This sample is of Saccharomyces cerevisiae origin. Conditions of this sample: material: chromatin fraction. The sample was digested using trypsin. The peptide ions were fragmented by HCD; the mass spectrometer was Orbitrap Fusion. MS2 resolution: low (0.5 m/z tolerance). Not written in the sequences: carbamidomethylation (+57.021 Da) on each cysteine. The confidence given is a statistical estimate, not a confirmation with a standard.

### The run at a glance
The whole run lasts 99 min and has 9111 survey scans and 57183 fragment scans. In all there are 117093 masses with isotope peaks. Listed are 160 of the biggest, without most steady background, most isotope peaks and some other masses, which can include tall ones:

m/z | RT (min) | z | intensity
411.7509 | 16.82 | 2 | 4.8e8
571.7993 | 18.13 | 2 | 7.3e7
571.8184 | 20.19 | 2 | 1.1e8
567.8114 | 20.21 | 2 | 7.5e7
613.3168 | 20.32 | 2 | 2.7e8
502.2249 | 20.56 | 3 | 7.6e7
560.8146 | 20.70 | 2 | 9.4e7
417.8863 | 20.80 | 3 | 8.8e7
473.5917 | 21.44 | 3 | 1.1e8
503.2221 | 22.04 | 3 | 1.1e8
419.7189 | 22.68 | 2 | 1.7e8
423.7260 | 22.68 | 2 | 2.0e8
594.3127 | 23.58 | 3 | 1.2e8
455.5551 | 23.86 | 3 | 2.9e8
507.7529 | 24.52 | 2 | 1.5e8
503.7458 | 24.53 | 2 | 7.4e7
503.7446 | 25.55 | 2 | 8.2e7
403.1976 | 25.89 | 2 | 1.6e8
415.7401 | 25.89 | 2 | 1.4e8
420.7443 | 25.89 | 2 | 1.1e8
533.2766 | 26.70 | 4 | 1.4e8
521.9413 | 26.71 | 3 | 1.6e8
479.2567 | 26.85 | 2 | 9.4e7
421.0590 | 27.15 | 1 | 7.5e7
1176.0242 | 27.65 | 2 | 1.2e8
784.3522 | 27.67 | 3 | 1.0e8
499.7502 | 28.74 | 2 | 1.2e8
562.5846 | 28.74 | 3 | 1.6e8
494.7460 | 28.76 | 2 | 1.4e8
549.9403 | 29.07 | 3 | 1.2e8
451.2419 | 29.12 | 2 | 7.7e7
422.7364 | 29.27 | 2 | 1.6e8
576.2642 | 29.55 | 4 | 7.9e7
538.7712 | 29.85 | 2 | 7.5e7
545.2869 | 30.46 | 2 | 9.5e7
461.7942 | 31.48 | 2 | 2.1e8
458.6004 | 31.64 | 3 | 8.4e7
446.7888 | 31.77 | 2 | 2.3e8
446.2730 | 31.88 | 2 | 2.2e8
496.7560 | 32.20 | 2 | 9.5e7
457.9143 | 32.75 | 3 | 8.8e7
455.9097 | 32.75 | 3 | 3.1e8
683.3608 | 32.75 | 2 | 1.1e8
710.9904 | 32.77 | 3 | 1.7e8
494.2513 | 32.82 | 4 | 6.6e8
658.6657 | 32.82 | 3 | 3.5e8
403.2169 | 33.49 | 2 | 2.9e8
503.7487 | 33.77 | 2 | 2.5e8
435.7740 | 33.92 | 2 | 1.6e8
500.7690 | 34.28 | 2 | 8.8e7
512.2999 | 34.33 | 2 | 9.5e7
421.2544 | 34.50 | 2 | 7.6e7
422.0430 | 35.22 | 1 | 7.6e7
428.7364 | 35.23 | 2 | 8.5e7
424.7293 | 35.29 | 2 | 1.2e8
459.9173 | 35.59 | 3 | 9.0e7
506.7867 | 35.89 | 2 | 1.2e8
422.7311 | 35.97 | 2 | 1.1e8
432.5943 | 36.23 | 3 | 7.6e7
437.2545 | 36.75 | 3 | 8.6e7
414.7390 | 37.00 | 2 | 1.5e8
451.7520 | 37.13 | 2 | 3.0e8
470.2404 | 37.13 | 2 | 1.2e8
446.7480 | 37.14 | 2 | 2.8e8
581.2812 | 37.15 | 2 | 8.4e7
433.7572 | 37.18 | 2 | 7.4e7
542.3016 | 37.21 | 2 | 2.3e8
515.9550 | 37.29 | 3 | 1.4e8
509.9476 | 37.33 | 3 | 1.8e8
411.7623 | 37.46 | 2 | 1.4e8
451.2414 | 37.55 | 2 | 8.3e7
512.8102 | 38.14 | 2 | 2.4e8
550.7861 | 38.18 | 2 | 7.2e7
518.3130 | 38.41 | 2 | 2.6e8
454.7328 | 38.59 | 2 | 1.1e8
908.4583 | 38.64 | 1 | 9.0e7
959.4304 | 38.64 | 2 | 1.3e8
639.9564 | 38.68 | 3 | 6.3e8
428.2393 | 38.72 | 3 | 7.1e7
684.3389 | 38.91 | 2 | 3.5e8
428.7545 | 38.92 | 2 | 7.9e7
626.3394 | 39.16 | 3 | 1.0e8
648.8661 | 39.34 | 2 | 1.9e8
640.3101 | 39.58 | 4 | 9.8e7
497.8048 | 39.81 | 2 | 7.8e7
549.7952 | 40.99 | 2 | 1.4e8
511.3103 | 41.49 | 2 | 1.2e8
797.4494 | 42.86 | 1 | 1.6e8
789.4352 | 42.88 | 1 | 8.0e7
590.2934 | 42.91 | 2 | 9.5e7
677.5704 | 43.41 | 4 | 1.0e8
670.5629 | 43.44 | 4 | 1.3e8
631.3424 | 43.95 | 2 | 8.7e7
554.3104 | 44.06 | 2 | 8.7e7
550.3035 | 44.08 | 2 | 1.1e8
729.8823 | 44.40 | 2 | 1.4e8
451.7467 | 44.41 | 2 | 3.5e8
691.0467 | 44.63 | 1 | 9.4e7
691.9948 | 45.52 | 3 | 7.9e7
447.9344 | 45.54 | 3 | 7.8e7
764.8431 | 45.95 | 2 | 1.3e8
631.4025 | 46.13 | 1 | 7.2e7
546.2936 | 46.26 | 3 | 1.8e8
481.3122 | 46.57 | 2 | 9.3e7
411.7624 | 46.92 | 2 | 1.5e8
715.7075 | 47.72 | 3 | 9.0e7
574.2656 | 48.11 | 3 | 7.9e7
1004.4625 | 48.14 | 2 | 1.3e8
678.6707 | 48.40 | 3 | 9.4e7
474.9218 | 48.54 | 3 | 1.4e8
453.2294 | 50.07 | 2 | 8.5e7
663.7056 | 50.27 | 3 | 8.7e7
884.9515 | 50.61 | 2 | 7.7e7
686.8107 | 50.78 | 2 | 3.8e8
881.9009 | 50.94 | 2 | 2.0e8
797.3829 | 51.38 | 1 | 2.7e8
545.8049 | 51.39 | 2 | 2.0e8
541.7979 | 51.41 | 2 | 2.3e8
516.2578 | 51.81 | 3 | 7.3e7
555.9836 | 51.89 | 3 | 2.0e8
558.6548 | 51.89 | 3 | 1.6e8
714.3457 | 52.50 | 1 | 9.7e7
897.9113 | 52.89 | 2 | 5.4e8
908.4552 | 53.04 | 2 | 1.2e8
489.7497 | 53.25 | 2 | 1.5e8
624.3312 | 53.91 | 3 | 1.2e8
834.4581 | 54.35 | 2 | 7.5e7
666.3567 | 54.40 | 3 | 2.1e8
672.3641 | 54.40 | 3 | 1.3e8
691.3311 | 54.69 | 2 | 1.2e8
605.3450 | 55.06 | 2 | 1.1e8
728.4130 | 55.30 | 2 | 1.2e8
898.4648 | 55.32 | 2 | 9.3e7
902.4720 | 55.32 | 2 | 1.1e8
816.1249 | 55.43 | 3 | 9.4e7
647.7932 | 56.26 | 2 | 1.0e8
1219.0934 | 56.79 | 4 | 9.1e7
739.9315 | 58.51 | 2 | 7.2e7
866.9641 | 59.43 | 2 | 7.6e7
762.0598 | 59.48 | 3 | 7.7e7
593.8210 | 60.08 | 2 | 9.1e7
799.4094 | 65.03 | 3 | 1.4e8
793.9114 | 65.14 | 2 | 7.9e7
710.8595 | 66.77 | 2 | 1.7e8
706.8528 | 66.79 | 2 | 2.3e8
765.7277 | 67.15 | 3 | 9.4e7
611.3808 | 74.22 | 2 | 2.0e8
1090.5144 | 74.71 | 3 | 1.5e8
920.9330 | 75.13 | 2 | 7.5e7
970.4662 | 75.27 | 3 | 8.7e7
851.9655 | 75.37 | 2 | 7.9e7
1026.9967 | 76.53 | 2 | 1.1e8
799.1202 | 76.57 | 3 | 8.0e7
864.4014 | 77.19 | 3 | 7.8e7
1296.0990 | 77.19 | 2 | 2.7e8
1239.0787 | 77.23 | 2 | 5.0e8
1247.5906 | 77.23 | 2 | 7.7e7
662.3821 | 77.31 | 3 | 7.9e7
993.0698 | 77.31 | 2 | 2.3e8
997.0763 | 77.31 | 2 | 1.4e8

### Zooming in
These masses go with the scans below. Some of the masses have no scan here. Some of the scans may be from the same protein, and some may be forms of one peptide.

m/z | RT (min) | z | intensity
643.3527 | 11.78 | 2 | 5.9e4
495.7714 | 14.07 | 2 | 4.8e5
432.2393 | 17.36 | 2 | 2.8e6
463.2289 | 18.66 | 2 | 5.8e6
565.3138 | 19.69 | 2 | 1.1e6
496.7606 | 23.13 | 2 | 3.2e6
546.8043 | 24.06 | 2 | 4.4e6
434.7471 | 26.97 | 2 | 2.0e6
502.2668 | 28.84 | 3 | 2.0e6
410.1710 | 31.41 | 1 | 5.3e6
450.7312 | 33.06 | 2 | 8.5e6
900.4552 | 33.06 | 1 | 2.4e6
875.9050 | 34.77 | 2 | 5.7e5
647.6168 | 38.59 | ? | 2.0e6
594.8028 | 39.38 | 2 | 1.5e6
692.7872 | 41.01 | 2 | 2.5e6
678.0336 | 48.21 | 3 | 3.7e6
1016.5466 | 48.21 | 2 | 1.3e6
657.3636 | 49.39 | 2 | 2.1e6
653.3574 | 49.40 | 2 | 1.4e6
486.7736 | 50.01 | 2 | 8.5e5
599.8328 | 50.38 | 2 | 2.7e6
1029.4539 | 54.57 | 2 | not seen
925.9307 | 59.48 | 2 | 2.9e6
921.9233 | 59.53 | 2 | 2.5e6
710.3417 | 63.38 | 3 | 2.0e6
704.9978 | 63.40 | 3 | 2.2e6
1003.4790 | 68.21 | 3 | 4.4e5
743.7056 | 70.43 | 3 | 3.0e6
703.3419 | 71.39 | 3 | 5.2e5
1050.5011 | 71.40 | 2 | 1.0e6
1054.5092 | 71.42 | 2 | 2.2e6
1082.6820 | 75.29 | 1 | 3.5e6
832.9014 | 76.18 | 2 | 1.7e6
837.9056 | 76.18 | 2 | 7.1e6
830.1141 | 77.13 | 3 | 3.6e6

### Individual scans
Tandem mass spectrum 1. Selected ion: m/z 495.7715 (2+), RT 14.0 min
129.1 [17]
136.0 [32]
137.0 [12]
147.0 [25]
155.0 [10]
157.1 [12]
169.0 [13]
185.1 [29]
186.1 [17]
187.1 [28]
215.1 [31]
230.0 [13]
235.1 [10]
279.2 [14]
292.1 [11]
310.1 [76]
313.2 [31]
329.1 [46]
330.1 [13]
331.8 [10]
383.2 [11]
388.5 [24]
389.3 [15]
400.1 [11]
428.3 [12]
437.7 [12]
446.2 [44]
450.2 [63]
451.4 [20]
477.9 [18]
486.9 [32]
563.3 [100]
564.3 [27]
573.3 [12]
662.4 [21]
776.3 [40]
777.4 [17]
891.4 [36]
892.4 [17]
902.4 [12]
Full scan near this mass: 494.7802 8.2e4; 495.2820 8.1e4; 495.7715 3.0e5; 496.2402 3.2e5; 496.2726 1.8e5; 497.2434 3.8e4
Match: VDNVLHQR[Label:13C(6)15N(4)]
How sure: secure
From: Transcriptional modulator WTM1 (WTM1, Q12363)
Marked peaks:
185.1  y(1)
187.1  a(2)
215.1  b(2)
313.2  y(2)
329.1  b(3)
331.8  y(5)^2
428.3  b(4)
446.2  y(7)^2
450.2  y(3)
451.4  y(3)+i
486.9  parent-H2O^2
563.3  y(4)
564.3  y(4)+i
662.4  y(5)
776.3  y(6)
777.4  y(6)+i
891.4  y(7)
892.4  y(7)+i

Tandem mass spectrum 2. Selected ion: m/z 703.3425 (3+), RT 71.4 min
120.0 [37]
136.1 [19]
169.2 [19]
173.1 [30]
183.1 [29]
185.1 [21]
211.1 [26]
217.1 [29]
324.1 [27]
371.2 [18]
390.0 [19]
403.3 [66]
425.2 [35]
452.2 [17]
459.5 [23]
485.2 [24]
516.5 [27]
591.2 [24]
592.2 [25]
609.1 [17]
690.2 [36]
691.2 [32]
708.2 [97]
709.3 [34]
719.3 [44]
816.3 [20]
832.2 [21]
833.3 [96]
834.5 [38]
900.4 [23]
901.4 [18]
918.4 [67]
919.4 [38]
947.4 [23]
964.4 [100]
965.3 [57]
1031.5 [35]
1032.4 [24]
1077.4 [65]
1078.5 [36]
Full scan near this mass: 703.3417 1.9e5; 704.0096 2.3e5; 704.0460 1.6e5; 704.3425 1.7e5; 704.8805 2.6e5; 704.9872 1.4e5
Match: QYDSDVPLLLMNSFNTDK[Label:13C(6)15N(2)]
How sure: secure
From: UTP--glucose-1-phosphate uridylyltransferase (UGP1, P32861)
Marked peaks:
120.0  imm F
136.1  imm Y
371.2  y(3)
390.0  b(3)-NH3
403.3  b(7)^2
485.2  y(4)
516.5  b(9)^2
591.2  b(5)-H2O
592.2  b(5)-NH3
609.1  b(5)
690.2  b(6)-H2O
708.2  b(6)
709.3  b(6)+i
719.3  y(6)
816.3  y(7)-NH3
833.3  y(7)
834.5  y(7)+i
918.4  b(8)
919.4  b(8)+i
947.4  y(8)-NH3
964.4  y(8)
965.3  y(8)+i
1031.5  b(9)
1032.4  b(9)+i
1077.4  y(9)
1078.5  y(9)+i

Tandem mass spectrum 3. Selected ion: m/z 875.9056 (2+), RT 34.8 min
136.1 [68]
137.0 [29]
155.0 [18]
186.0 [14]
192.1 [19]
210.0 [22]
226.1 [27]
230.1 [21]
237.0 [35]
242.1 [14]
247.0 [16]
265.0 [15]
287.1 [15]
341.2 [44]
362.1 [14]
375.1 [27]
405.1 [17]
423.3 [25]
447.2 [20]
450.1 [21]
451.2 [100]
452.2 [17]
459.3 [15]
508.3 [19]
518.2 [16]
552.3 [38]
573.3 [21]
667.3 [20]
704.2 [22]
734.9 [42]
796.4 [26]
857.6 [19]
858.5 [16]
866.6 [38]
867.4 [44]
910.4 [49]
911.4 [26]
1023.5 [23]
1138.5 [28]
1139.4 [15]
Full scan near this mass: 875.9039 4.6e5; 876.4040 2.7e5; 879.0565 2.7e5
Match: YTQGYDLNEDTPQAK[Label:13C(6)15N(2)]
How sure: secure
From: 25S rRNA (uridine(2634)-N(3))-methyltransferase (BMT5, P40493)
Marked peaks:
155.0  y(1)
226.1  y(2)
237.0  a(2)
247.0  b(2)-H2O
265.0  b(2)
375.1  b(3)-H2O
450.1  b(4)
451.2  y(4)
452.2  y(4)+i
552.3  y(5)
667.3  y(6)
734.9  y(13)-H2O^2
796.4  y(7)
866.6  parent-H2O^2
910.4  y(8)
911.4  y(8)+i
1023.5  y(9)
1138.5  y(10)
1139.4  y(10)+i

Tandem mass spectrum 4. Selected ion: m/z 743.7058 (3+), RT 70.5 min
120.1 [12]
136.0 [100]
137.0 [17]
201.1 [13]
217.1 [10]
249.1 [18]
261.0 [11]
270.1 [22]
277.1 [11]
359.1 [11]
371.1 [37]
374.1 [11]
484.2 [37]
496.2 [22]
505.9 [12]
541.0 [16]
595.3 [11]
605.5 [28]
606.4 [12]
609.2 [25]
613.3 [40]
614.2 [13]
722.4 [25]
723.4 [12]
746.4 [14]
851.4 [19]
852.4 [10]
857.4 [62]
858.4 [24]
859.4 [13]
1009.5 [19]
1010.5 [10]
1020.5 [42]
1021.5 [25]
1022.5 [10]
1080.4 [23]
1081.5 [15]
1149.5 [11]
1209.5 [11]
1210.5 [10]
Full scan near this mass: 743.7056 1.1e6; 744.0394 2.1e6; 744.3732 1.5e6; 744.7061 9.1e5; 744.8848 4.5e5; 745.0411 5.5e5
Match: ILNHMIETGAEYIMELTDK[Label:13C(6)15N(2)]
How sure: secure
From: UTP--glucose-1-phosphate uridylyltransferase (UGP1, P32861)
Marked peaks:
136.0  imm Y
270.1  y(2)
371.1  y(3)
484.2  y(4)
496.2  b(9)-H2O^2
541.0  b(10)^2
595.3  y(5)-H2O
605.5  b(11)^2
609.2  b(5)
613.3  y(5)
614.2  y(5)+i
722.4  b(6)
723.4  b(6)+i
851.4  b(7)
852.4  b(7)+i
857.4  y(7)
858.4  y(7)+i
1009.5  b(9)
1010.5  b(9)+i
1020.5  y(8)
1021.5  y(8)+i
1080.4  b(10)
1081.5  b(10)+i
1149.5  y(9)
1209.5  b(11)
1210.5  b(11)+i

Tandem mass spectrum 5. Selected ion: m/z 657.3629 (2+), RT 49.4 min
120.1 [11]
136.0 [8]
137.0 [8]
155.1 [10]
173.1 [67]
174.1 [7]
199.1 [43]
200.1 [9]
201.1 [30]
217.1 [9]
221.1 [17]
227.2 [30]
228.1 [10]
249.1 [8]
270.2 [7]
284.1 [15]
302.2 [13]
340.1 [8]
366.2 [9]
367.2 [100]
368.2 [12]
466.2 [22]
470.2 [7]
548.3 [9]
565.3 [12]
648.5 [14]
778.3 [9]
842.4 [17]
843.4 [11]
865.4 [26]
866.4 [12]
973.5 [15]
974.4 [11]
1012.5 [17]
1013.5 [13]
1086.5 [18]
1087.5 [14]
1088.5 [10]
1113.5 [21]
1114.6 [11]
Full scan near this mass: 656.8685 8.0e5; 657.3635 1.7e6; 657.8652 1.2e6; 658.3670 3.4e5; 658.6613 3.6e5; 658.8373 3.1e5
Match: SLTFSNVVVPDK[Label:13C(6)15N(2)]
How sure: secure
From: Transcriptional modulator WTM1 (WTM1, Q12363)
Marked peaks:
120.1  imm F
155.1  y(1)
173.1  a(2)
201.1  b(2)
270.2  y(2)
284.1  b(3)-H2O
302.2  b(3)
367.2  y(3)
368.2  y(3)+i
466.2  y(4)
548.3  y(5)-NH3 or y(10)-H2O^2
565.3  y(5)
648.5  parent-H2O^2
778.3  y(7)
865.4  y(8)
866.4  y(8)+i
1012.5  y(9)
1013.5  y(9)+i
1113.5  y(10)
1114.6  y(10)+i

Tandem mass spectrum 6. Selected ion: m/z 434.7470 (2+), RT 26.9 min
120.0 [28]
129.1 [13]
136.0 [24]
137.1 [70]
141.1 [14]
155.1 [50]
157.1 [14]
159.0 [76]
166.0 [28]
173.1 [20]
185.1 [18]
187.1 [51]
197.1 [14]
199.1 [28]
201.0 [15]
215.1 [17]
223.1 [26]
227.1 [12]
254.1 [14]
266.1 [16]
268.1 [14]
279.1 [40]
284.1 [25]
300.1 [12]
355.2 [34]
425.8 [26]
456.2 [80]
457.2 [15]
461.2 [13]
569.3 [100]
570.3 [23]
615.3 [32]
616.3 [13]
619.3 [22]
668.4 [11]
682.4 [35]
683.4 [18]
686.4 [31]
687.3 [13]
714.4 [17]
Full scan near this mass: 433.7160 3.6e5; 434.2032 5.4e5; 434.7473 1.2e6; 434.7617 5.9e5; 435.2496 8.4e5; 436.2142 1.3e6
Match: DAIITAEK[Label:13C(6)15N(2)]
How sure: secure
From: m7GpppX diphosphatase (DCS1, Q06151)
Marked peaks:
137.1  y(1)-H2O
155.1  y(1)
159.0  a(2)
187.1  b(2)
266.1  y(2)-H2O
284.1  y(2)
300.1  b(3)
355.2  y(3)
425.8  parent-H2O^2
456.2  y(4)
457.2  y(4)+i
569.3  y(5)
570.3  y(5)+i
682.4  y(6)
683.4  y(6)+i
714.4  b(7)

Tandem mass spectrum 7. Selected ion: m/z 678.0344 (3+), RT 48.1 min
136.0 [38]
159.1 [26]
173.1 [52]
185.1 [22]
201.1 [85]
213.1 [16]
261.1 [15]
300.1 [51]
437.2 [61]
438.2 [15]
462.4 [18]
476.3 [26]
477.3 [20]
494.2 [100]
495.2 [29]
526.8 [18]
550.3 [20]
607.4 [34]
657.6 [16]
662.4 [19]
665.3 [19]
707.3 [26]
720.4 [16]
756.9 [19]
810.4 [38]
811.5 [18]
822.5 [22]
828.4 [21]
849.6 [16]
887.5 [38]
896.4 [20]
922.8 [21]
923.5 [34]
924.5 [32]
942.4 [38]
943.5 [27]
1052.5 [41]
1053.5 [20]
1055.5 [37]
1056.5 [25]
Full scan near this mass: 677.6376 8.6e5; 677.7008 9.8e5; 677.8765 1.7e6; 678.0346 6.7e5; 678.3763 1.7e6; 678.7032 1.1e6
Match: R[Label:13C(6)15N(4)]LIESSNLEMEIIPNQK[Label:13C(6)15N(2)]
How sure: probable
From: UTP--glucose-1-phosphate uridylyltransferase (UGP1, P32861)
Marked peaks:
462.4  b(8)^2
476.3  y(4)-H2O
494.2  y(4)
495.2  y(4)+i
526.8  b(9)^2
607.4  y(5)
720.4  y(6)
810.4  b(7)
811.5  b(7)+i
849.6  y(7)
923.5  b(8)
1052.5  b(9)
1053.5  b(9)+i

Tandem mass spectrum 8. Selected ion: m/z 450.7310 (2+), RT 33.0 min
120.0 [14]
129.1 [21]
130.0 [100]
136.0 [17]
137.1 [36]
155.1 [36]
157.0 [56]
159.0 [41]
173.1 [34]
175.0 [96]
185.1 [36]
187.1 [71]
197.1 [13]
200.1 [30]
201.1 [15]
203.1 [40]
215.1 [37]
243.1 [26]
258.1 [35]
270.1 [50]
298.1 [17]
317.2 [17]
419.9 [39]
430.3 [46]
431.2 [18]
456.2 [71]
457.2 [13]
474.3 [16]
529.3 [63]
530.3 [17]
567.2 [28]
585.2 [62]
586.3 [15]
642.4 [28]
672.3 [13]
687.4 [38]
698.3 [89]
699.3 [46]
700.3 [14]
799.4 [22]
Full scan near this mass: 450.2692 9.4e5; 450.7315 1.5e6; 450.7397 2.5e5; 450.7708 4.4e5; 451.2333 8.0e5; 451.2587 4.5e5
Match: TTLEWDK[Label:13C(6)15N(2)]
How sure: secure
From: UTP--glucose-1-phosphate uridylyltransferase (UGP1, P32861)
Marked peaks:
137.1  y(1)-H2O
155.1  y(1)
159.0  imm W
175.0  a(2)
185.1  b(2)-H2O
203.1  b(2)
270.1  y(2)
298.1  b(3)-H2O
456.2  y(3)
457.2  y(3)+i
567.2  y(4)-H2O
585.2  y(4)
586.3  y(4)+i
698.3  y(5)
699.3  y(5)+i
799.4  y(6)

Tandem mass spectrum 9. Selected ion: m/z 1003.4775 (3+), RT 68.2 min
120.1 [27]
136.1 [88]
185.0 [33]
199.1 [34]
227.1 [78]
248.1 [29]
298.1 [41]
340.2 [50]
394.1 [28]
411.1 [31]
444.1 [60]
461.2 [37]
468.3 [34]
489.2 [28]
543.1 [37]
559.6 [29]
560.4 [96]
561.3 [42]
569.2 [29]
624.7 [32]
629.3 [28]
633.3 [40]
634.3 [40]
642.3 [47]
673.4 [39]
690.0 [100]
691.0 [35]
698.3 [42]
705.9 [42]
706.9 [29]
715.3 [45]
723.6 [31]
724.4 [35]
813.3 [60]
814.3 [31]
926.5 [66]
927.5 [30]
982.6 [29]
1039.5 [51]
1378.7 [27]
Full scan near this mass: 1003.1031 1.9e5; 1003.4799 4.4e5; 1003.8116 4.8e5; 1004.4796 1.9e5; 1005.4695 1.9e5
Match: DRTNTFCGTTEYLAPELLLDETGYTK
How sure: probable
From: Serine/threonine-protein kinase SCH9 (SCH9, P11792)
Marked peaks:
120.1  imm F
136.1  imm Y
248.1  y(2)
394.1  y(3)-NH3
411.1  y(3)
468.3  y(4)
569.2  y(5)
642.3  b(11)^2
690.0  y(12)^2
698.3  y(6)
813.3  y(7)
814.3  y(7)+i
926.5  y(8)
927.5  y(8)+i
1039.5  y(9)
1378.7  y(12)

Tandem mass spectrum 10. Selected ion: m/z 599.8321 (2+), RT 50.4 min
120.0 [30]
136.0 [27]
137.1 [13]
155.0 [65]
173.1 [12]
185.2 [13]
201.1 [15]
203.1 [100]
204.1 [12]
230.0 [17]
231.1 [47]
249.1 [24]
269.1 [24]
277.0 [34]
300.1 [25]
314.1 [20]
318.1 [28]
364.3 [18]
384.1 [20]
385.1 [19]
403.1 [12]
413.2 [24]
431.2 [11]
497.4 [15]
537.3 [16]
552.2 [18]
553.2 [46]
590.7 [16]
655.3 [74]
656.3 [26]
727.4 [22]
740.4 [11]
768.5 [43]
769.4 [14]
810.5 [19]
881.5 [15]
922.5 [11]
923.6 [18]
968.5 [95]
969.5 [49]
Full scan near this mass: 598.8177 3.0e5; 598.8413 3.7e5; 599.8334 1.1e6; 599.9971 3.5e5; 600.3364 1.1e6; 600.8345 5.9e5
Match: VMSLLGTIDNK[Label:13C(6)15N(2)]
How sure: secure
From: m7GpppX diphosphatase (DCS1, Q06151)
Marked peaks:
155.0  y(1)
203.1  a(2)
231.1  b(2)
269.1  y(2)
300.1  b(3)-H2O
318.1  b(3)
384.1  y(3)
403.1  a(4)
413.2  b(4)-H2O
431.2  b(4)
497.4  y(4)
590.7  parent-H2O^2
655.3  y(6)
656.3  y(6)+i
768.5  y(7)
769.4  y(7)+i
881.5  y(8)
968.5  y(9)
969.5  y(9)+i

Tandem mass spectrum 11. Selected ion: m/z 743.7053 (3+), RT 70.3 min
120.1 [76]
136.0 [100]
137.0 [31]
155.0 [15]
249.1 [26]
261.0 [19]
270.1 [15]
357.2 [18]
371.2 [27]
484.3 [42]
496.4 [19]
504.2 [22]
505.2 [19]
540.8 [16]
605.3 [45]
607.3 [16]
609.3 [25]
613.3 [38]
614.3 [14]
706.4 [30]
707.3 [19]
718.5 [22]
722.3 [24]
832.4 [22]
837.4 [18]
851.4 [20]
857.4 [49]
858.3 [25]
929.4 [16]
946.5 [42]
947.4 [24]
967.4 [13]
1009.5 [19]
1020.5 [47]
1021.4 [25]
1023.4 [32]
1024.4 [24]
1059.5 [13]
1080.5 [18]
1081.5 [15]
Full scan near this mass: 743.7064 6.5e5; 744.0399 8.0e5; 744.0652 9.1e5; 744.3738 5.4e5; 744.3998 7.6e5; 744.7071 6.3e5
Same precursor as scan 4 and at about the same time. Shared peaks include scan 4's b(10)^2, b(11)^2, y(2), y(3), y(4), y(5), y(7) and y(8).
Match: ILNHMIETGAEYIMELTDK[Label:13C(6)15N(2)]
How sure: secure
From: UTP--glucose-1-phosphate uridylyltransferase (UGP1, P32861)
Marked peaks:
136.0  imm Y
155.0  y(1)
270.1  y(2)
371.2  y(3)
484.3  y(4)
496.4  b(9)-H2O^2
540.8  b(10)^2
605.3  b(11)^2
609.3  b(5)
613.3  y(5)
614.3  y(5)+i
706.4  y(18)^3
722.3  b(6)
851.4  b(7)
857.4  y(7)
858.3  y(7)+i
1009.5  b(9)
1020.5  y(8)
1021.4  y(8)+i
1080.5  b(10)
1081.5  b(10)+i

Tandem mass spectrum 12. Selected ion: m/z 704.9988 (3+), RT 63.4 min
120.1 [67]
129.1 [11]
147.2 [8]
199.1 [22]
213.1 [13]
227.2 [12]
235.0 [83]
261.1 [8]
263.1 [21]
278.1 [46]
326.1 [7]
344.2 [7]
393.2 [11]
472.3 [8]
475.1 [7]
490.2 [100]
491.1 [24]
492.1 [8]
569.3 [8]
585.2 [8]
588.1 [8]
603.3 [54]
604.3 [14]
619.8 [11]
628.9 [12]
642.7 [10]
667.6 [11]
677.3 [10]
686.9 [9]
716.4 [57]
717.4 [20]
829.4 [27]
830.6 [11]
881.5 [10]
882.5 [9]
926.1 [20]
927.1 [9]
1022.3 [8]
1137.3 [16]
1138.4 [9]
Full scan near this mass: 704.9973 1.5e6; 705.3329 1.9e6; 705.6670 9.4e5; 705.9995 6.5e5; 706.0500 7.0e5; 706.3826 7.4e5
Match: DFSEENKDDGFLILPDMK
How sure: secure
From: m7GpppX diphosphatase (DCS1, Q06151)
Marked peaks:
120.1  imm F
129.1  y(1)-H2O
147.2  y(1)
235.0  a(2)
261.1  y(2)-NH3
263.1  b(2)
278.1  y(2)
393.2  y(3)
472.3  y(4)-H2O
490.2  y(4)
491.1  y(4)+i
569.3  b(10)^2
585.2  y(5)-H2O
603.3  y(5)
604.3  y(5)+i
642.7  b(11)^2
716.4  y(6)
717.4  y(6)+i
829.4  y(7)
830.6  y(7)+i
926.1  y(16)^2
1137.3  b(10)
1138.4  b(10)+i

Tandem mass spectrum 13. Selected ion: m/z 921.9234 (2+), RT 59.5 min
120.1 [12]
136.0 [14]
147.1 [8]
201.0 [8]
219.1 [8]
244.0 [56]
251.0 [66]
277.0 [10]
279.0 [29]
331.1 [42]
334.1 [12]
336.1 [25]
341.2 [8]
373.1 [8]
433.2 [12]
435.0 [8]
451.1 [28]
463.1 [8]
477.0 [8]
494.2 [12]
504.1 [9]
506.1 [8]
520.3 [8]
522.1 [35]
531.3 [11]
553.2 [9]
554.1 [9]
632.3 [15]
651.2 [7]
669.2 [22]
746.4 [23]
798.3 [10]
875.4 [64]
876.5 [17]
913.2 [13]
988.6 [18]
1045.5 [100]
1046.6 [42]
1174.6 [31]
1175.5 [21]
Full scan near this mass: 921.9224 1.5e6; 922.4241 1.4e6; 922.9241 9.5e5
Match: DYGDAFEGIENTSLSPK
How sure: secure
From: Transcriptional modulator WTM1 (WTM1, Q12363)
Marked peaks:
120.1  imm F
136.0  imm Y
147.1  y(1)
244.0  y(2)
251.0  a(2)
279.0  b(2)
331.1  y(3)
336.1  b(3)
433.2  b(4)-H2O
451.1  b(4)
494.2  a(5)
504.1  b(5)-H2O
522.1  b(5)
531.3  y(5)
632.3  y(6)
651.2  b(6)-H2O
669.2  b(6)
746.4  y(7)
798.3  b(7)
875.4  y(8)
876.5  y(8)+i
913.2  parent-H2O^2
988.6  y(9)
1045.5  y(10)
1046.6  y(10)+i
1174.6  y(11)
1175.5  y(11)+i

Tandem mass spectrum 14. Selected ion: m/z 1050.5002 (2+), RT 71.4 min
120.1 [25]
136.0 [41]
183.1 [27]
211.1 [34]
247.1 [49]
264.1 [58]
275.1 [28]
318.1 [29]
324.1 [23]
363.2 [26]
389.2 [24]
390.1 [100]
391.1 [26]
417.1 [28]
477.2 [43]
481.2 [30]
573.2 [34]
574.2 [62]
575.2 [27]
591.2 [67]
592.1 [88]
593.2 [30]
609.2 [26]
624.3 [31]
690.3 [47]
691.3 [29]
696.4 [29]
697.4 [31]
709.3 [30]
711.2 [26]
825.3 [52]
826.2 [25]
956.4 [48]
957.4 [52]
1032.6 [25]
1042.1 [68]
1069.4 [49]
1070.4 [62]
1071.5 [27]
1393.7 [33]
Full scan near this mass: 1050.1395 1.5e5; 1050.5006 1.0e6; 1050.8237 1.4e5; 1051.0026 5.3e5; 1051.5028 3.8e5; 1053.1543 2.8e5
Relative to scan 2, this peptide measures about 8.02 Da lighter. Shared peaks include scan 2's b(5). Shifted by that mass: that scan's y(3) to 363.2, y(4) to 477.2, y(6) to 711.2, y(7) to 825.3, y(8) to 956.4.
Match: QYDSDVPLLLMNSFNTDK
How sure: secure
From: UTP--glucose-1-phosphate uridylyltransferase (UGP1, P32861)
Marked peaks:
120.1  imm F
136.0  imm Y
264.1  a(2)
275.1  b(2)-NH3
363.2  y(3)
389.2  b(3)-H2O
390.1  b(3)-NH3
391.1  b(3)-NH3+i
477.2  y(4)
591.2  b(5)-H2O
592.1  b(5)-NH3 or y(10)^2
609.2  b(5)
624.3  y(5)
690.3  b(6)-H2O
711.2  y(6)
825.3  y(7)
826.2  y(7)+i
956.4  y(8)
1069.4  y(9)

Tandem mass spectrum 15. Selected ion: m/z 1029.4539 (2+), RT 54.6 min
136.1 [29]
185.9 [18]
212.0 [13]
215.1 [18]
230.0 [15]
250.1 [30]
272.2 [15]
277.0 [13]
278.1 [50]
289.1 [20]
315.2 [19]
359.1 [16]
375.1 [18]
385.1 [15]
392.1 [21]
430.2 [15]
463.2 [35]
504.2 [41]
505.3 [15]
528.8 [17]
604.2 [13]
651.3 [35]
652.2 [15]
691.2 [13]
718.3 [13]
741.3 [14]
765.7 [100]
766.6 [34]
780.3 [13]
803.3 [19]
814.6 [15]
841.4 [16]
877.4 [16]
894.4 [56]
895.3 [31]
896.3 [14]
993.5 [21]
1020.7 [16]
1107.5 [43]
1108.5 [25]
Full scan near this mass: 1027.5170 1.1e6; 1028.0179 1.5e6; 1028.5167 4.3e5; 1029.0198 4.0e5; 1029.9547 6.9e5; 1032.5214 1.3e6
Match: NYNAEDLMNVNEFSQNR
How sure: secure
From: Protein PSP1 (PSP1, P50896)
Marked peaks:
136.1  imm Y
250.1  a(2)
272.2  y(2)-NH3
278.1  b(2)
289.1  y(2)
375.1  b(3)-NH3
392.1  b(3)
463.2  b(4)
504.2  y(4)
505.3  y(4)+i
651.3  y(5)
652.2  y(5)+i
780.3  y(6)
803.3  b(7)-NH3
877.4  y(7)-NH3
894.4  y(7)
895.3  y(7)+i
993.5  y(8)
1020.7  parent-H2O^2
1107.5  y(9)
1108.5  y(9)+i

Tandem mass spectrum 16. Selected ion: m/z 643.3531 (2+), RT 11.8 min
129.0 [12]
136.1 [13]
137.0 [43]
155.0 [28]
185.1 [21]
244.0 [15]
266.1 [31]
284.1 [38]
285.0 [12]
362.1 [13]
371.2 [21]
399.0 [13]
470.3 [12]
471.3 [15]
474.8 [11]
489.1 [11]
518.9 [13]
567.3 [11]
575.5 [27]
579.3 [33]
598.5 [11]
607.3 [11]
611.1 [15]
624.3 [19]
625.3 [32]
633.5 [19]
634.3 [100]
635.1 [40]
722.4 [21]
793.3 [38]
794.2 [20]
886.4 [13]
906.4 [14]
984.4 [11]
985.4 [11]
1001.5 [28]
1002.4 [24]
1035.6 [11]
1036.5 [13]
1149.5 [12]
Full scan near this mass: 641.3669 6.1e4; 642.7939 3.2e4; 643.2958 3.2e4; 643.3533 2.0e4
Match: K[Label:13C(6)15N(2)]NEIAHTIGER[Label:13C(6)15N(4)]
How sure: secure
From: Serine/threonine-protein kinase SCH9 (SCH9, P11792)
Marked peaks:
185.1  y(1)
362.1  b(3)-H2O
371.2  y(3)
567.3  y(5)-H2O
575.5  y(10)^2
634.3  parent-H2O^2
722.4  y(6)
793.3  y(7)
794.2  y(7)+i
906.4  y(8)
1035.6  y(9)
1149.5  y(10)

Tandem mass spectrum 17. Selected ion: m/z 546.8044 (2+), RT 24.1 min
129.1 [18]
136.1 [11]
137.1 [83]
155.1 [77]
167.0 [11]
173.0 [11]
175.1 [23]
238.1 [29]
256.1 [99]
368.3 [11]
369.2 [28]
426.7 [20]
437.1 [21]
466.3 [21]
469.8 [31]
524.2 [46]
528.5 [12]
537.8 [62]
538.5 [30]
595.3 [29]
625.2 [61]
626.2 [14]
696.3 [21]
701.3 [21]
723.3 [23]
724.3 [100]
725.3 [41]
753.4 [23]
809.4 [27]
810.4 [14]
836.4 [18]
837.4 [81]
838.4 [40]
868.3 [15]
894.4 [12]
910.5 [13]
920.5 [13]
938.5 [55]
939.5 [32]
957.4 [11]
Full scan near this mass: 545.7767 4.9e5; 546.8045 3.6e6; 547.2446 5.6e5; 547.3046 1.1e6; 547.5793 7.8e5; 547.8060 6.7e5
Match: R[Label:13C(6)15N(4)]GLEEELTK[Label:13C(6)15N(2)]
How sure: secure
From: m7GpppX diphosphatase (DCS1, Q06151)
Marked peaks:
137.1  y(1)-H2O
155.1  y(1)
238.1  y(2)-H2O
256.1  y(2)
369.2  y(3)
466.3  b(4)
469.8  b(8)^2
537.8  parent-H2O^2
595.3  b(5)
696.3  a(6)
724.3  b(6)
725.3  b(6)+i
809.4  a(7)
837.4  b(7)
838.4  b(7)+i
910.5  a(8)
920.5  b(8)-H2O
938.5  b(8)
939.5  b(8)+i

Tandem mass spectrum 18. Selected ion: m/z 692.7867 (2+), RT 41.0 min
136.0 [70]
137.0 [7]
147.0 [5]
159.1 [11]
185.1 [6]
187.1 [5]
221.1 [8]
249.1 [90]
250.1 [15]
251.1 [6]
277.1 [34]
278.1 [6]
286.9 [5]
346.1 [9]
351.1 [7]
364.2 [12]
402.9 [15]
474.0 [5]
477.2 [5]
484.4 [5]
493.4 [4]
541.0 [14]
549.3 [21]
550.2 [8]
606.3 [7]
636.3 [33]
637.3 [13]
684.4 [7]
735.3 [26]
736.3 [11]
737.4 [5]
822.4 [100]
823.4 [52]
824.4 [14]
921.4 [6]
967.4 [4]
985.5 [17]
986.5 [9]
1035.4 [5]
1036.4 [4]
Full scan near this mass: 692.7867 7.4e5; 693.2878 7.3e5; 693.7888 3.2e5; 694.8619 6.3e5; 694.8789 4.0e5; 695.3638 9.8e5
Match: YGENWEEYER[Label:13C(6)15N(4)]
How sure: secure
From: Delta(14)-sterol reductase ERG24 (ERG24, P32462)
Marked peaks:
159.1  imm W
185.1  y(1)
221.1  b(2)
477.2  y(3)
606.3  y(4)
735.3  y(5)
736.3  y(5)+i
921.4  y(6)
1035.4  y(7)

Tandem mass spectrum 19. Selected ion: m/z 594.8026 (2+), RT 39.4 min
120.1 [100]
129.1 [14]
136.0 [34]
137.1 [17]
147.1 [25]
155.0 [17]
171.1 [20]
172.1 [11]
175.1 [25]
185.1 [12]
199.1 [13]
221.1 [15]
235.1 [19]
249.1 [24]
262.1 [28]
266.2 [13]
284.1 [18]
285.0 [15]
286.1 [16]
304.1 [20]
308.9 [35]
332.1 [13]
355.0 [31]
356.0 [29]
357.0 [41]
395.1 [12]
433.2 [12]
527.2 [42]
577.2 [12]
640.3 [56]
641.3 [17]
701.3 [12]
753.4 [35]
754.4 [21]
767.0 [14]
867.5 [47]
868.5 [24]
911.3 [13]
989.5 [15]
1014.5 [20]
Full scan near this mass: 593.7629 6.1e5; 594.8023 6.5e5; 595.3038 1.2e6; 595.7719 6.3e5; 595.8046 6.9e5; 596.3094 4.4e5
Match: SSFNLINEEK[Label:13C(6)15N(2)]
How sure: secure
From: Uncharacterized protein RSN1 (RSN1, Q03516)
Marked peaks:
120.1  imm F
147.1  a(2)
155.0  y(1)
175.1  b(2)
266.2  y(2)-H2O
284.1  y(2)
304.1  b(3)-H2O
395.1  y(3)-H2O
527.2  y(4)
640.3  y(5)
641.3  y(5)+i
753.4  y(6)
754.4  y(6)+i
867.5  y(7)
868.5  y(7)+i
1014.5  y(8)

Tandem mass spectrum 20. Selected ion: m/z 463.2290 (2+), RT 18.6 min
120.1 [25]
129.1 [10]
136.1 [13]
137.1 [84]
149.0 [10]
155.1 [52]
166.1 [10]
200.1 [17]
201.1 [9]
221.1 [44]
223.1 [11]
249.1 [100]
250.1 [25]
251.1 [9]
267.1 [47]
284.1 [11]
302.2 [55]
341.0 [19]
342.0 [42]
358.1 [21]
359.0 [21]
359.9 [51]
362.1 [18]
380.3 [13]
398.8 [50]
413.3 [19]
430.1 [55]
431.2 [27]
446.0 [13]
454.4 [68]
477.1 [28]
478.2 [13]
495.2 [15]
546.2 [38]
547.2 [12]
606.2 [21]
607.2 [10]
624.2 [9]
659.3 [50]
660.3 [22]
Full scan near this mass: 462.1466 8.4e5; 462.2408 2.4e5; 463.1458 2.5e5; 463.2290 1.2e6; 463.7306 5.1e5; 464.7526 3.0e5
Match: EHIDEFK[Label:13C(6)15N(2)]
How sure: secure
From: UTP--glucose-1-phosphate uridylyltransferase (UGP1, P32861)
Marked peaks:
120.1  imm F
137.1  y(1)-H2O
155.1  y(1)
249.1  b(2)-H2O
267.1  b(2)
284.1  y(2)-H2O
302.2  y(2)
362.1  b(3)-H2O
380.3  b(3)
398.8  y(6)^2
431.2  y(3)
454.4  parent-H2O^2
477.1  b(4)-H2O
495.2  b(4)
546.2  y(4)
547.2  y(4)+i
606.2  b(5)-H2O
607.2  b(5)-H2O+i
624.2  b(5)
659.3  y(5)
660.3  y(5)+i

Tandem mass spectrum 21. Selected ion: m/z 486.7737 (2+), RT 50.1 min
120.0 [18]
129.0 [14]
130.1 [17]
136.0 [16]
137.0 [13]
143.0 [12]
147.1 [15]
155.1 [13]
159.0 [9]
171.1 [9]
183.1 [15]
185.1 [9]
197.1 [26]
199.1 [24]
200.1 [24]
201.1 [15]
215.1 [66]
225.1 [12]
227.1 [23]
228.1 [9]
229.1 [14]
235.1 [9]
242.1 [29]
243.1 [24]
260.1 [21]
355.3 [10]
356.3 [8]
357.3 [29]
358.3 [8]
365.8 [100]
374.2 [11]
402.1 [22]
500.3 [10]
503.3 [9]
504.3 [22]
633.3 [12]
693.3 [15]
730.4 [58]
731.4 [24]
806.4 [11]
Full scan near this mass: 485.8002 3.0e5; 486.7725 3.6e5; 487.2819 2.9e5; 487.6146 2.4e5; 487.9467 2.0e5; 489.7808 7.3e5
Match: ELPEFPIK
How sure: probable
From: Uncharacterized protein RSN1 (RSN1, Q03516)
Marked peaks:
120.0  imm F
129.0  y(1)-H2O
130.1  y(1)-NH3
147.1  y(1)
215.1  a(2)
225.1  b(2)-H2O
242.1  y(2)-H2O
243.1  b(2)
260.1  y(2)
357.3  y(3)
358.3  y(3)+i
365.8  y(6)^2
504.3  y(4)
633.3  y(5)
730.4  y(6)
731.4  y(6)+i

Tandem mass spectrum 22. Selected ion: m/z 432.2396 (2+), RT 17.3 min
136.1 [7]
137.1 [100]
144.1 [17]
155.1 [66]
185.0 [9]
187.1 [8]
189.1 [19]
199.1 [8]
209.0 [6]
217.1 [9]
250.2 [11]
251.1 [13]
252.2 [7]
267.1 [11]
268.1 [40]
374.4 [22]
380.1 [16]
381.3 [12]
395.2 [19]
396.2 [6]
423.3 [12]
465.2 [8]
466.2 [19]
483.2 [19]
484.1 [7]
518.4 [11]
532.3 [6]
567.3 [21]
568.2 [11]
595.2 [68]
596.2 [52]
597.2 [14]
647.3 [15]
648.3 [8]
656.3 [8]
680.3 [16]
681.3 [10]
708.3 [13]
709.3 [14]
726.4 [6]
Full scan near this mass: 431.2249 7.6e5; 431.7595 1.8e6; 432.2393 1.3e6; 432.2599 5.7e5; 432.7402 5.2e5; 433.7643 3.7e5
Match: DTEHLIK[Label:13C(6)15N(2)]
How sure: secure
From: UTP--glucose-1-phosphate uridylyltransferase (UGP1, P32861)
Marked peaks:
137.1  y(1)-H2O
155.1  y(1)
189.1  a(2)
199.1  b(2)-H2O
217.1  b(2)
250.2  y(2)-H2O
251.1  y(2)-NH3
268.1  y(2)
381.3  y(3)
423.3  parent-H2O^2
465.2  b(4)-H2O
483.2  b(4)
484.1  b(4)+i
518.4  y(4)
647.3  y(5)
648.3  y(5)+i
709.3  b(6)

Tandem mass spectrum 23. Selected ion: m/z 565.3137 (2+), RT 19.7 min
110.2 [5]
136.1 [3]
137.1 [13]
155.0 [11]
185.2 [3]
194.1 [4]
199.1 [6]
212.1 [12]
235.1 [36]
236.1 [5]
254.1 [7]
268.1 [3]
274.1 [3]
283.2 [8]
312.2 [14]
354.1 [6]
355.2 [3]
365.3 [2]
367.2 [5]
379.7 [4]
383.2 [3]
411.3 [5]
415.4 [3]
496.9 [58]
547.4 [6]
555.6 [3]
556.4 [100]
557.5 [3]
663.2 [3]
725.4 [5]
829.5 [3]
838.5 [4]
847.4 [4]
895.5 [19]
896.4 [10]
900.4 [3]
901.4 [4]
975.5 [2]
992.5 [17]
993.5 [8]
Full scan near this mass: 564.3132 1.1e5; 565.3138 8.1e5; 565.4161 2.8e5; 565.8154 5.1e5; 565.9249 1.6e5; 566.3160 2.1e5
Match: HPGLGNSIAAGK[Label:13C(6)15N(2)]
How sure: secure
From: m7GpppX diphosphatase (DCS1, Q06151)
Marked peaks:
137.1  y(1)-H2O
155.0  y(1)
194.1  y(2)-H2O
212.1  y(2)
235.1  b(2)
274.1  b(3)-H2O
283.2  y(3)
354.1  y(4)
496.9  y(11)^2
556.4  parent-H2O^2
663.2  b(7)
725.4  y(8)
829.5  b(9)-H2O
838.5  y(9)
847.4  b(9)
895.5  y(10)
896.4  y(10)+i
900.4  b(10)-H2O
901.4  b(10)-NH3
992.5  y(11)
993.5  y(11)+i

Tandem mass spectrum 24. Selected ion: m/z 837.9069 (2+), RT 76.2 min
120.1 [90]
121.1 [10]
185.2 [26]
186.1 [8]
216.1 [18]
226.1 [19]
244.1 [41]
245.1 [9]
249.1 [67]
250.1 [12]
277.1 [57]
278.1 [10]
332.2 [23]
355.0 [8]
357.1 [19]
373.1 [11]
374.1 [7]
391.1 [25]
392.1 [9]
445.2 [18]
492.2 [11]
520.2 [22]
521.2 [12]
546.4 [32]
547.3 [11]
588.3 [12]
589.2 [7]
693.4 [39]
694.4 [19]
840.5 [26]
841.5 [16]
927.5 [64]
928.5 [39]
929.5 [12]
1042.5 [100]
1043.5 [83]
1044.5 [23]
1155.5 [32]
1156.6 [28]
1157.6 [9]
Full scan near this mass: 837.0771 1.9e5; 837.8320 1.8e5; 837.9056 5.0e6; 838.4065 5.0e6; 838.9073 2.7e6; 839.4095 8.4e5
Match: FENELDSFFTLFR[Label:13C(6)15N(4)]
How sure: secure
From: UTP--glucose-1-phosphate uridylyltransferase (UGP1, P32861)
Marked peaks:
185.2  y(1)
249.1  a(2)
277.1  b(2)
332.2  y(2)
373.1  b(3)-H2O
391.1  b(3)
392.1  b(3)+i
445.2  y(3)
492.2  a(4)
520.2  b(4)
546.4  y(4)
547.3  y(4)+i
693.4  y(5)
694.4  y(5)+i
840.5  y(6)
841.5  y(6)+i
927.5  y(7)
928.5  y(7)+i
1042.5  y(8)
1043.5  y(8)+i
1155.5  y(9)
1156.6  y(9)+i

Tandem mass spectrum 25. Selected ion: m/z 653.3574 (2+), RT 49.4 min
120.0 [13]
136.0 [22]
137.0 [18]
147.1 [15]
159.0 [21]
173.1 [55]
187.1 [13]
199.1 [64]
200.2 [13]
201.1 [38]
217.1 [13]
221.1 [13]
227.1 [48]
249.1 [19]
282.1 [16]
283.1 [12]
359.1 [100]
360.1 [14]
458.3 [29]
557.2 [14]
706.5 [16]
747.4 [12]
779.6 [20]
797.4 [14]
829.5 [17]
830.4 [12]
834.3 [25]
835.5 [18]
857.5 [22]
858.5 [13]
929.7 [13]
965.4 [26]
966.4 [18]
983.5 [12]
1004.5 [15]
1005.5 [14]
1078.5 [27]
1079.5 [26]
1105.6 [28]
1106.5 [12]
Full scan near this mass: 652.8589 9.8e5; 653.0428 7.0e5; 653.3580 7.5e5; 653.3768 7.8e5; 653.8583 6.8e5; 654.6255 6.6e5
Relative to scan 5, this peptide measures about 8.01 Da lighter. Shared peaks include that scan's b(2). Shifted by that mass: that scan's y(1) to 147.1, y(3) to 359.1, y(4) to 458.3, y(5) to 557.2, y(8) to 857.5.
Match: SLTFSNVVVPDK
How sure: secure
From: Transcriptional modulator WTM1 (WTM1, Q12363)
Marked peaks:
120.0  imm F
147.1  y(1)
173.1  a(2)
201.1  b(2)
359.1  y(3)
360.1  y(3)+i
458.3  y(4)
557.2  y(5)
857.5  y(8)
858.5  y(8)+i
1004.5  y(9)
1105.6  y(10)
1106.5  y(10)+i

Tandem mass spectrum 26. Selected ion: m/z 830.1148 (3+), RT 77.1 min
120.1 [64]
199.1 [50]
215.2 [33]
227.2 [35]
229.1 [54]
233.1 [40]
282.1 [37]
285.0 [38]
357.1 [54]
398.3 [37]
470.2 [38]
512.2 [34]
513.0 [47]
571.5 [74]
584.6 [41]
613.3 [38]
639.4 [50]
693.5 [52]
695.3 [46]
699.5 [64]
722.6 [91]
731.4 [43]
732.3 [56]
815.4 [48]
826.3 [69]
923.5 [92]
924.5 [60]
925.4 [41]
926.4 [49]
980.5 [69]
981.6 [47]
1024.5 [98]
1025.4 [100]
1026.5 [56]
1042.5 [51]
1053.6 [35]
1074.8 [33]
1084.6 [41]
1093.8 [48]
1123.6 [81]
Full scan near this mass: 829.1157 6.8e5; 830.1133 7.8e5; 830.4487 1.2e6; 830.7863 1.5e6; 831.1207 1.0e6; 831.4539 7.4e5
Match: IDIPN[Deamidated]GSILENVVVTGNLQILEH
How sure: favoured
From: UTP--glucose-1-phosphate uridylyltransferase (UGP1, P32861), if the peptide is right
Marked peaks:
229.1  b(2)
285.0  y(2)
398.3  y(3)
584.6  b(11)^2
639.4  y(5)
923.5  y(8)
980.5  b(19)-H2O^2
1024.5  y(9)
1025.4  y(19)^2
1053.6  b(10)
1123.6  y(10)

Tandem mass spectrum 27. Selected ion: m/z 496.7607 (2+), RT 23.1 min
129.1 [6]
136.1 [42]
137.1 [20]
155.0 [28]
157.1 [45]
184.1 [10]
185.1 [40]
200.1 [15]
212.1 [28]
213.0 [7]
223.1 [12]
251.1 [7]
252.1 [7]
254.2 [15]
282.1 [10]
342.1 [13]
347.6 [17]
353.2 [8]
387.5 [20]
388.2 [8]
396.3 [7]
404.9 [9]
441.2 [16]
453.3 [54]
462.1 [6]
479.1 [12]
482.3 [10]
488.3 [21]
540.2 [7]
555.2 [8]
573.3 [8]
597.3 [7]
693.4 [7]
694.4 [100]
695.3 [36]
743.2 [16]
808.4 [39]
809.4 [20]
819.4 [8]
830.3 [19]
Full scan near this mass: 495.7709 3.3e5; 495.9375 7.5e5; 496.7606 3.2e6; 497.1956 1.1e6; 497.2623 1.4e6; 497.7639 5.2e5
Match: SPNPDEVVK[Label:13C(6)15N(2)]
How sure: secure
From: UTP--glucose-1-phosphate uridylyltransferase (UGP1, P32861)
Marked peaks:
155.0  y(1)
157.1  a(2)
185.1  b(2)
254.2  y(2)
282.1  b(3)-NH3
347.6  y(6)^2
353.2  y(3)
396.3  b(4)
404.9  y(7)^2
453.3  y(8)^2
482.3  y(4)
597.3  y(5)
694.4  y(6)
695.3  y(6)+i
808.4  y(7)
809.4  y(7)+i

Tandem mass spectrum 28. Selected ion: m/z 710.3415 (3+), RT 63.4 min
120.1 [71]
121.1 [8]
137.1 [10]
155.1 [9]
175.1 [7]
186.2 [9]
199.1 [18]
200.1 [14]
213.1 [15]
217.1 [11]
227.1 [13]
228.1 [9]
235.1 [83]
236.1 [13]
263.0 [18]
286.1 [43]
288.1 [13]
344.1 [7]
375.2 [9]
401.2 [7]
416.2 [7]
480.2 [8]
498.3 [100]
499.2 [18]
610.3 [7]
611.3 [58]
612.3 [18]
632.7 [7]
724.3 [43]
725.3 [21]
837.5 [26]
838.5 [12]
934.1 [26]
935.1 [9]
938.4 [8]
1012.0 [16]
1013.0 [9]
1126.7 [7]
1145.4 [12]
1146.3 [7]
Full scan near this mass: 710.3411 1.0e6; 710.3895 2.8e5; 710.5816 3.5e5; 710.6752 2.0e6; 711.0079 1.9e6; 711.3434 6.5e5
Match: DFSEENK[Label:13C(6)15N(2)]DDGFLILPDMK[Label:13C(6)15N(2)]
How sure: secure
From: m7GpppX diphosphatase (DCS1, Q06151)
Marked peaks:
120.1  imm F
137.1  y(1)-H2O
155.1  y(1)
235.1  a(2)
263.0  b(2)
286.1  y(2)
401.2  y(3)
480.2  y(4)-H2O
498.3  y(4)
499.2  y(4)+i
611.3  y(5)
612.3  y(5)+i
724.3  y(6)
725.3  y(6)+i
837.5  y(7)
838.5  y(7)+i
934.1  y(16)^2
1145.4  b(10)
1146.3  b(10)+i

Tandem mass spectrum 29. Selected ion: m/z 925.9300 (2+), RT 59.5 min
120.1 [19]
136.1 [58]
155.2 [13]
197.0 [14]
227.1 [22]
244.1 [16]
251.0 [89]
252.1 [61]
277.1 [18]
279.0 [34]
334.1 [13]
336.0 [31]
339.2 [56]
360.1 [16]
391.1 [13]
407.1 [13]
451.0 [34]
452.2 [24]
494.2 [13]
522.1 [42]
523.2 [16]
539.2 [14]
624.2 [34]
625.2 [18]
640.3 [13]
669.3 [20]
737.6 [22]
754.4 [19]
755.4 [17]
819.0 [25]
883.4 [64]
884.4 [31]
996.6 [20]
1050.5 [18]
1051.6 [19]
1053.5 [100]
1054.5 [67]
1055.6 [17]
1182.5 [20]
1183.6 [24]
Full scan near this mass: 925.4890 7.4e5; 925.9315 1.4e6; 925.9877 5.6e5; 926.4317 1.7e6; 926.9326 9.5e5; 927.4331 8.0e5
Relative to scan 13, the neutral mass is about 8.01 Da heavier. The peaks in common include that scan's b(2), b(3), b(4), b(5) and b(6). Moved by the same mass: that scan's y(1) to 155.2, y(3) to 339.2, y(5) to 539.2, y(6) to 640.3, y(7) to 754.4.
Match: DYGDAFEGIENTSLSPK[Label:13C(6)15N(2)]
How sure: secure
From: Transcriptional modulator WTM1 (WTM1, Q12363)
Marked peaks:
120.1  imm F
136.1  imm Y
155.2  y(1)
251.0  a(2)
279.0  b(2)
336.0  b(3)
339.2  y(3)
451.0  b(4)
452.2  y(4)
494.2  a(5)
522.1  b(5)
523.2  b(5)+i
539.2  y(5)
640.3  y(6)
669.3  b(6)
754.4  y(7)
883.4  y(8)
884.4  y(8)+i
996.6  y(9)
1053.5  y(10)
1054.5  y(10)+i
1182.5  y(11)

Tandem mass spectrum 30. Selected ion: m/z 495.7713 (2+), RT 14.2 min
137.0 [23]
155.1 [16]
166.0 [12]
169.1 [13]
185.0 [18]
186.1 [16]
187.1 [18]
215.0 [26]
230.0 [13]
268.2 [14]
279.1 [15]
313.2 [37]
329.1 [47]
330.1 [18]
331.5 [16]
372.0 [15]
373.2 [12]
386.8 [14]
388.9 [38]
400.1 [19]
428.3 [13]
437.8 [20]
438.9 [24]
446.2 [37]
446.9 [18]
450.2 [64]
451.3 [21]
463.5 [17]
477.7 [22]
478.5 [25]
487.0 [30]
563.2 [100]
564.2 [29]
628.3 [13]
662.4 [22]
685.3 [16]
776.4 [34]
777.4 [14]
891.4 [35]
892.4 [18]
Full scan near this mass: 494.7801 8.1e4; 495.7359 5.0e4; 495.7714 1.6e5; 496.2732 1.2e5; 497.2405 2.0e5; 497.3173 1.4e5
Same precursor as scan 1 and at about the same time. Shared peaks include scan 1's y(1), y(2), y(3), y(4), y(5), y(6), y(7) and y(7)^2.
Match: VDNVLHQR[Label:13C(6)15N(4)]
How sure: secure
From: Transcriptional modulator WTM1 (WTM1, Q12363)
Marked peaks:
185.0  y(1)
187.1  a(2)
215.0  b(2)
313.2  y(2)
329.1  b(3)
388.9  y(6)^2
446.2  y(7)^2
450.2  y(3)
451.3  y(3)+i
487.0  parent-H2O^2
563.2  y(4)
564.2  y(4)+i
662.4  y(5)
776.4  y(6)
777.4  y(6)+i
891.4  y(7)
892.4  y(7)+i

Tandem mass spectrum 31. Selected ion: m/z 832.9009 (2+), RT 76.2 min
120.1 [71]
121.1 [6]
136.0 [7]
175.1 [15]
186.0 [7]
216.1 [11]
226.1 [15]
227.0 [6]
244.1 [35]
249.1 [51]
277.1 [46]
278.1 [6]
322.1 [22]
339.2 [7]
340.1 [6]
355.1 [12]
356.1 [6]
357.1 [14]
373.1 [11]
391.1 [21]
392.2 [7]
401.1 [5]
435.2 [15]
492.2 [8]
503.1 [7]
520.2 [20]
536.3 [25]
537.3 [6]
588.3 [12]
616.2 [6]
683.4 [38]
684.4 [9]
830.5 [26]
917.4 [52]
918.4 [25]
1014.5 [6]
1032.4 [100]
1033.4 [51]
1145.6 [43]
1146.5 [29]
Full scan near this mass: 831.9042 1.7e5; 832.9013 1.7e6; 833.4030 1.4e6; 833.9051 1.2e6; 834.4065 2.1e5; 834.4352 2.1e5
Compared with scan 24, this peptide measures about 10.01 Da lighter. Shared peaks include scan 24's b(2), b(3) and b(4). Shifted by that mass: that scan's y(1) to 175.1, y(2) to 322.1, y(3) to 435.2, y(4) to 536.3, y(5) to 683.4.
Match: FENELDSFFTLFR
How sure: secure
From: UTP--glucose-1-phosphate uridylyltransferase (UGP1, P32861)
Marked peaks:
175.1  y(1)
249.1  a(2)
277.1  b(2)
322.1  y(2)
373.1  b(3)-H2O
391.1  b(3)
392.2  b(3)+i
435.2  y(3)
492.2  a(4)
503.1  b(4)-NH3
520.2  b(4)
536.3  y(4)
537.3  y(4)+i
616.2  b(5)-NH3
683.4  y(5)
684.4  y(5)+i
830.5  y(6)
917.4  y(7)
918.4  y(7)+i
1014.5  y(8)-H2O
1032.4  y(8)
1033.4  y(8)+i
1145.6  y(9)
1146.5  y(9)+i

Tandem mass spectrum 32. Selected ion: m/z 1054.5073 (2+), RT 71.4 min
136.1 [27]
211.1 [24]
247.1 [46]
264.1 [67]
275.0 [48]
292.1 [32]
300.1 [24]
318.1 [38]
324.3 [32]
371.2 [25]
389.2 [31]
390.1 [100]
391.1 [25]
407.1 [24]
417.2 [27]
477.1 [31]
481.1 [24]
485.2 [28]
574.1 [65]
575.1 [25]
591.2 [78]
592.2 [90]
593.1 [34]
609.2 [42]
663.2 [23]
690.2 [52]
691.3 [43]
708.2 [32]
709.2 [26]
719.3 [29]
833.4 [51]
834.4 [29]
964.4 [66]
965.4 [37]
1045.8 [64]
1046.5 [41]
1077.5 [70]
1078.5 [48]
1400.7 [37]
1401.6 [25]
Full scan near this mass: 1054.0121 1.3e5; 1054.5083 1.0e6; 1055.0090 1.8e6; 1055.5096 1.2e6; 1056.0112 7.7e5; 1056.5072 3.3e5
The same neutral mass as scan 2, at another charge and at about the same time. The peaks in common include that scan's b(5), b(6), y(3), y(4), y(6), y(7), y(8) and y(9).
Match: QYDSDVPLLLMNSFNTDK[Label:13C(6)15N(2)]
How sure: secure
From: UTP--glucose-1-phosphate uridylyltransferase (UGP1, P32861)
Marked peaks:
136.1  imm Y
264.1  a(2)
275.0  b(2)-NH3
292.1  b(2)
371.2  y(3)
389.2  b(3)-H2O
390.1  b(3)-NH3
391.1  b(3)-NH3+i
407.1  b(3)
477.1  b(4)-NH3
485.2  y(4)
591.2  b(5)-H2O
592.2  b(5)-NH3
593.1  b(5)-NH3+i
609.2  b(5)
690.2  b(6)-H2O
708.2  b(6)
719.3  y(6)
833.4  y(7)
834.4  y(7)+i
964.4  y(8)
965.4  y(8)+i
1045.8  parent-H2O^2
1046.5  parent-NH3^2
1077.5  y(9)
1078.5  y(9)+i
1400.7  y(12)
1401.6  y(12)+i

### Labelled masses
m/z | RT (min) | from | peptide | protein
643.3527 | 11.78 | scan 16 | K[Label:13C(6)15N(2)]NEIAHTIGER[Label:13C(6)15N(4)] | SCH9
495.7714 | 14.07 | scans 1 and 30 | VDNVLHQR[Label:13C(6)15N(4)] | WTM1
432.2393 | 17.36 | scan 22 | DTEHLIK[Label:13C(6)15N(2)] | UGP1
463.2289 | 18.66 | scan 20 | EHIDEFK[Label:13C(6)15N(2)] | UGP1
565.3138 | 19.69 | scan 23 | HPGLGNSIAAGK[Label:13C(6)15N(2)] | DCS1
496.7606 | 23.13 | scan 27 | SPNPDEVVK[Label:13C(6)15N(2)] | UGP1
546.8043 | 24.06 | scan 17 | R[Label:13C(6)15N(4)]GLEEELTK[Label:13C(6)15N(2)] | DCS1
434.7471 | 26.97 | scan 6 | DAIITAEK[Label:13C(6)15N(2)] | DCS1
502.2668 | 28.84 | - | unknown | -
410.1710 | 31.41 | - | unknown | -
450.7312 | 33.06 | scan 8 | TTLEWDK[Label:13C(6)15N(2)] | UGP1
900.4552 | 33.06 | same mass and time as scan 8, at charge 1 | TTLEWDK[Label:13C(6)15N(2)] | UGP1
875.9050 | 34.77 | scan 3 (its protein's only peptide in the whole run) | YTQGYDLNEDTPQAK[Label:13C(6)15N(2)] | BMT5 (rests on one peptide)
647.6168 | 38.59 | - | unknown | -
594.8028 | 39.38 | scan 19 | SSFNLINEEK[Label:13C(6)15N(2)] | RSN1
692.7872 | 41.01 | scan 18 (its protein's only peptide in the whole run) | YGENWEEYER[Label:13C(6)15N(4)] | ERG24 (rests on one peptide)
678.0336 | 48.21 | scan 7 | R[Label:13C(6)15N(4)]LIESSNLEMEIIPNQK[Label:13C(6)15N(2)] | UGP1
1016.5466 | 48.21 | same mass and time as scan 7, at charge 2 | R[Label:13C(6)15N(4)]LIESSNLEMEIIPNQK[Label:13C(6)15N(2)] | UGP1
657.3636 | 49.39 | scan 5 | SLTFSNVVVPDK[Label:13C(6)15N(2)] | WTM1
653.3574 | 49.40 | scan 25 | SLTFSNVVVPDK | WTM1
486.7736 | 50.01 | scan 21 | ELPEFPIK | RSN1
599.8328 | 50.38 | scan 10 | VMSLLGTIDNK[Label:13C(6)15N(2)] | DCS1
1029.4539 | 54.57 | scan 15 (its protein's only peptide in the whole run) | NYNAEDLMNVNEFSQNR | PSP1 (rests on one peptide)
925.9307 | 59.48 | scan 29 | DYGDAFEGIENTSLSPK[Label:13C(6)15N(2)] | WTM1
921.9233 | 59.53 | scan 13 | DYGDAFEGIENTSLSPK | WTM1
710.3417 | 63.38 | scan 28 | DFSEENK[Label:13C(6)15N(2)]DDGFLILPDMK[Label:13C(6)15N(2)] | DCS1
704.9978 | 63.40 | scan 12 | DFSEENKDDGFLILPDMK | DCS1
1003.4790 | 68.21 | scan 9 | DRTNTFCGTTEYLAPELLLDETGYTK | SCH9
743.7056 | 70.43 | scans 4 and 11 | ILNHMIETGAEYIMELTDK[Label:13C(6)15N(2)] | UGP1
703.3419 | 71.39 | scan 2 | QYDSDVPLLLMNSFNTDK[Label:13C(6)15N(2)] | UGP1
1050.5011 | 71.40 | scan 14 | QYDSDVPLLLMNSFNTDK | UGP1
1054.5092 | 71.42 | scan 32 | QYDSDVPLLLMNSFNTDK[Label:13C(6)15N(2)] | UGP1
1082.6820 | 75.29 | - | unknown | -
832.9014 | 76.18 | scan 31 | FENELDSFFTLFR | UGP1
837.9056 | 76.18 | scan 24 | FENELDSFFTLFR[Label:13C(6)15N(4)] | UGP1
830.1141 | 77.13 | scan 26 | IDIPN[Deamidated]GSILENVVVTGNLQILEH (uncertain) | UGP1, if the peptide is right

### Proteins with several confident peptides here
- Scans 1, 5, 13, 25, 29 and 30: 3 peptides of Transcriptional modulator WTM1 (WTM1, Q12363). These scans cover residues 28-35, 37-48 and 84-100 of its 437 residues.
- Scans 2, 4, 7, 8, 11, 14, 20, 22, 24, 27, 31 and 32: 8 peptides of UTP--glucose-1-phosphate uridylyltransferase (UGP1, P32861). These scans cover residues 48-60, 70-76, 79-87, 148-172, 256-274, 302-308 and 330-346 of its 499 residues. Scan 26 may belong here too.
- Scans 6, 10, 12, 17, 23 and 28: 5 peptides of m7GpppX diphosphatase (DCS1, Q06151). These scans cover residues 29-47, 179-196, 276-287 and 324-332 of its 350 residues.
- Scans 9 and 16: 2 peptides of Serine/threonine-protein kinase SCH9 (SCH9, P11792). These scans cover residues 451-461 and 566-591 of its 824 residues.
- Scans 19 and 21: 2 peptides of Uncharacterized protein RSN1 (RSN1, Q03516). These scans cover residues 56-65 and 742-749 of its 953 residues.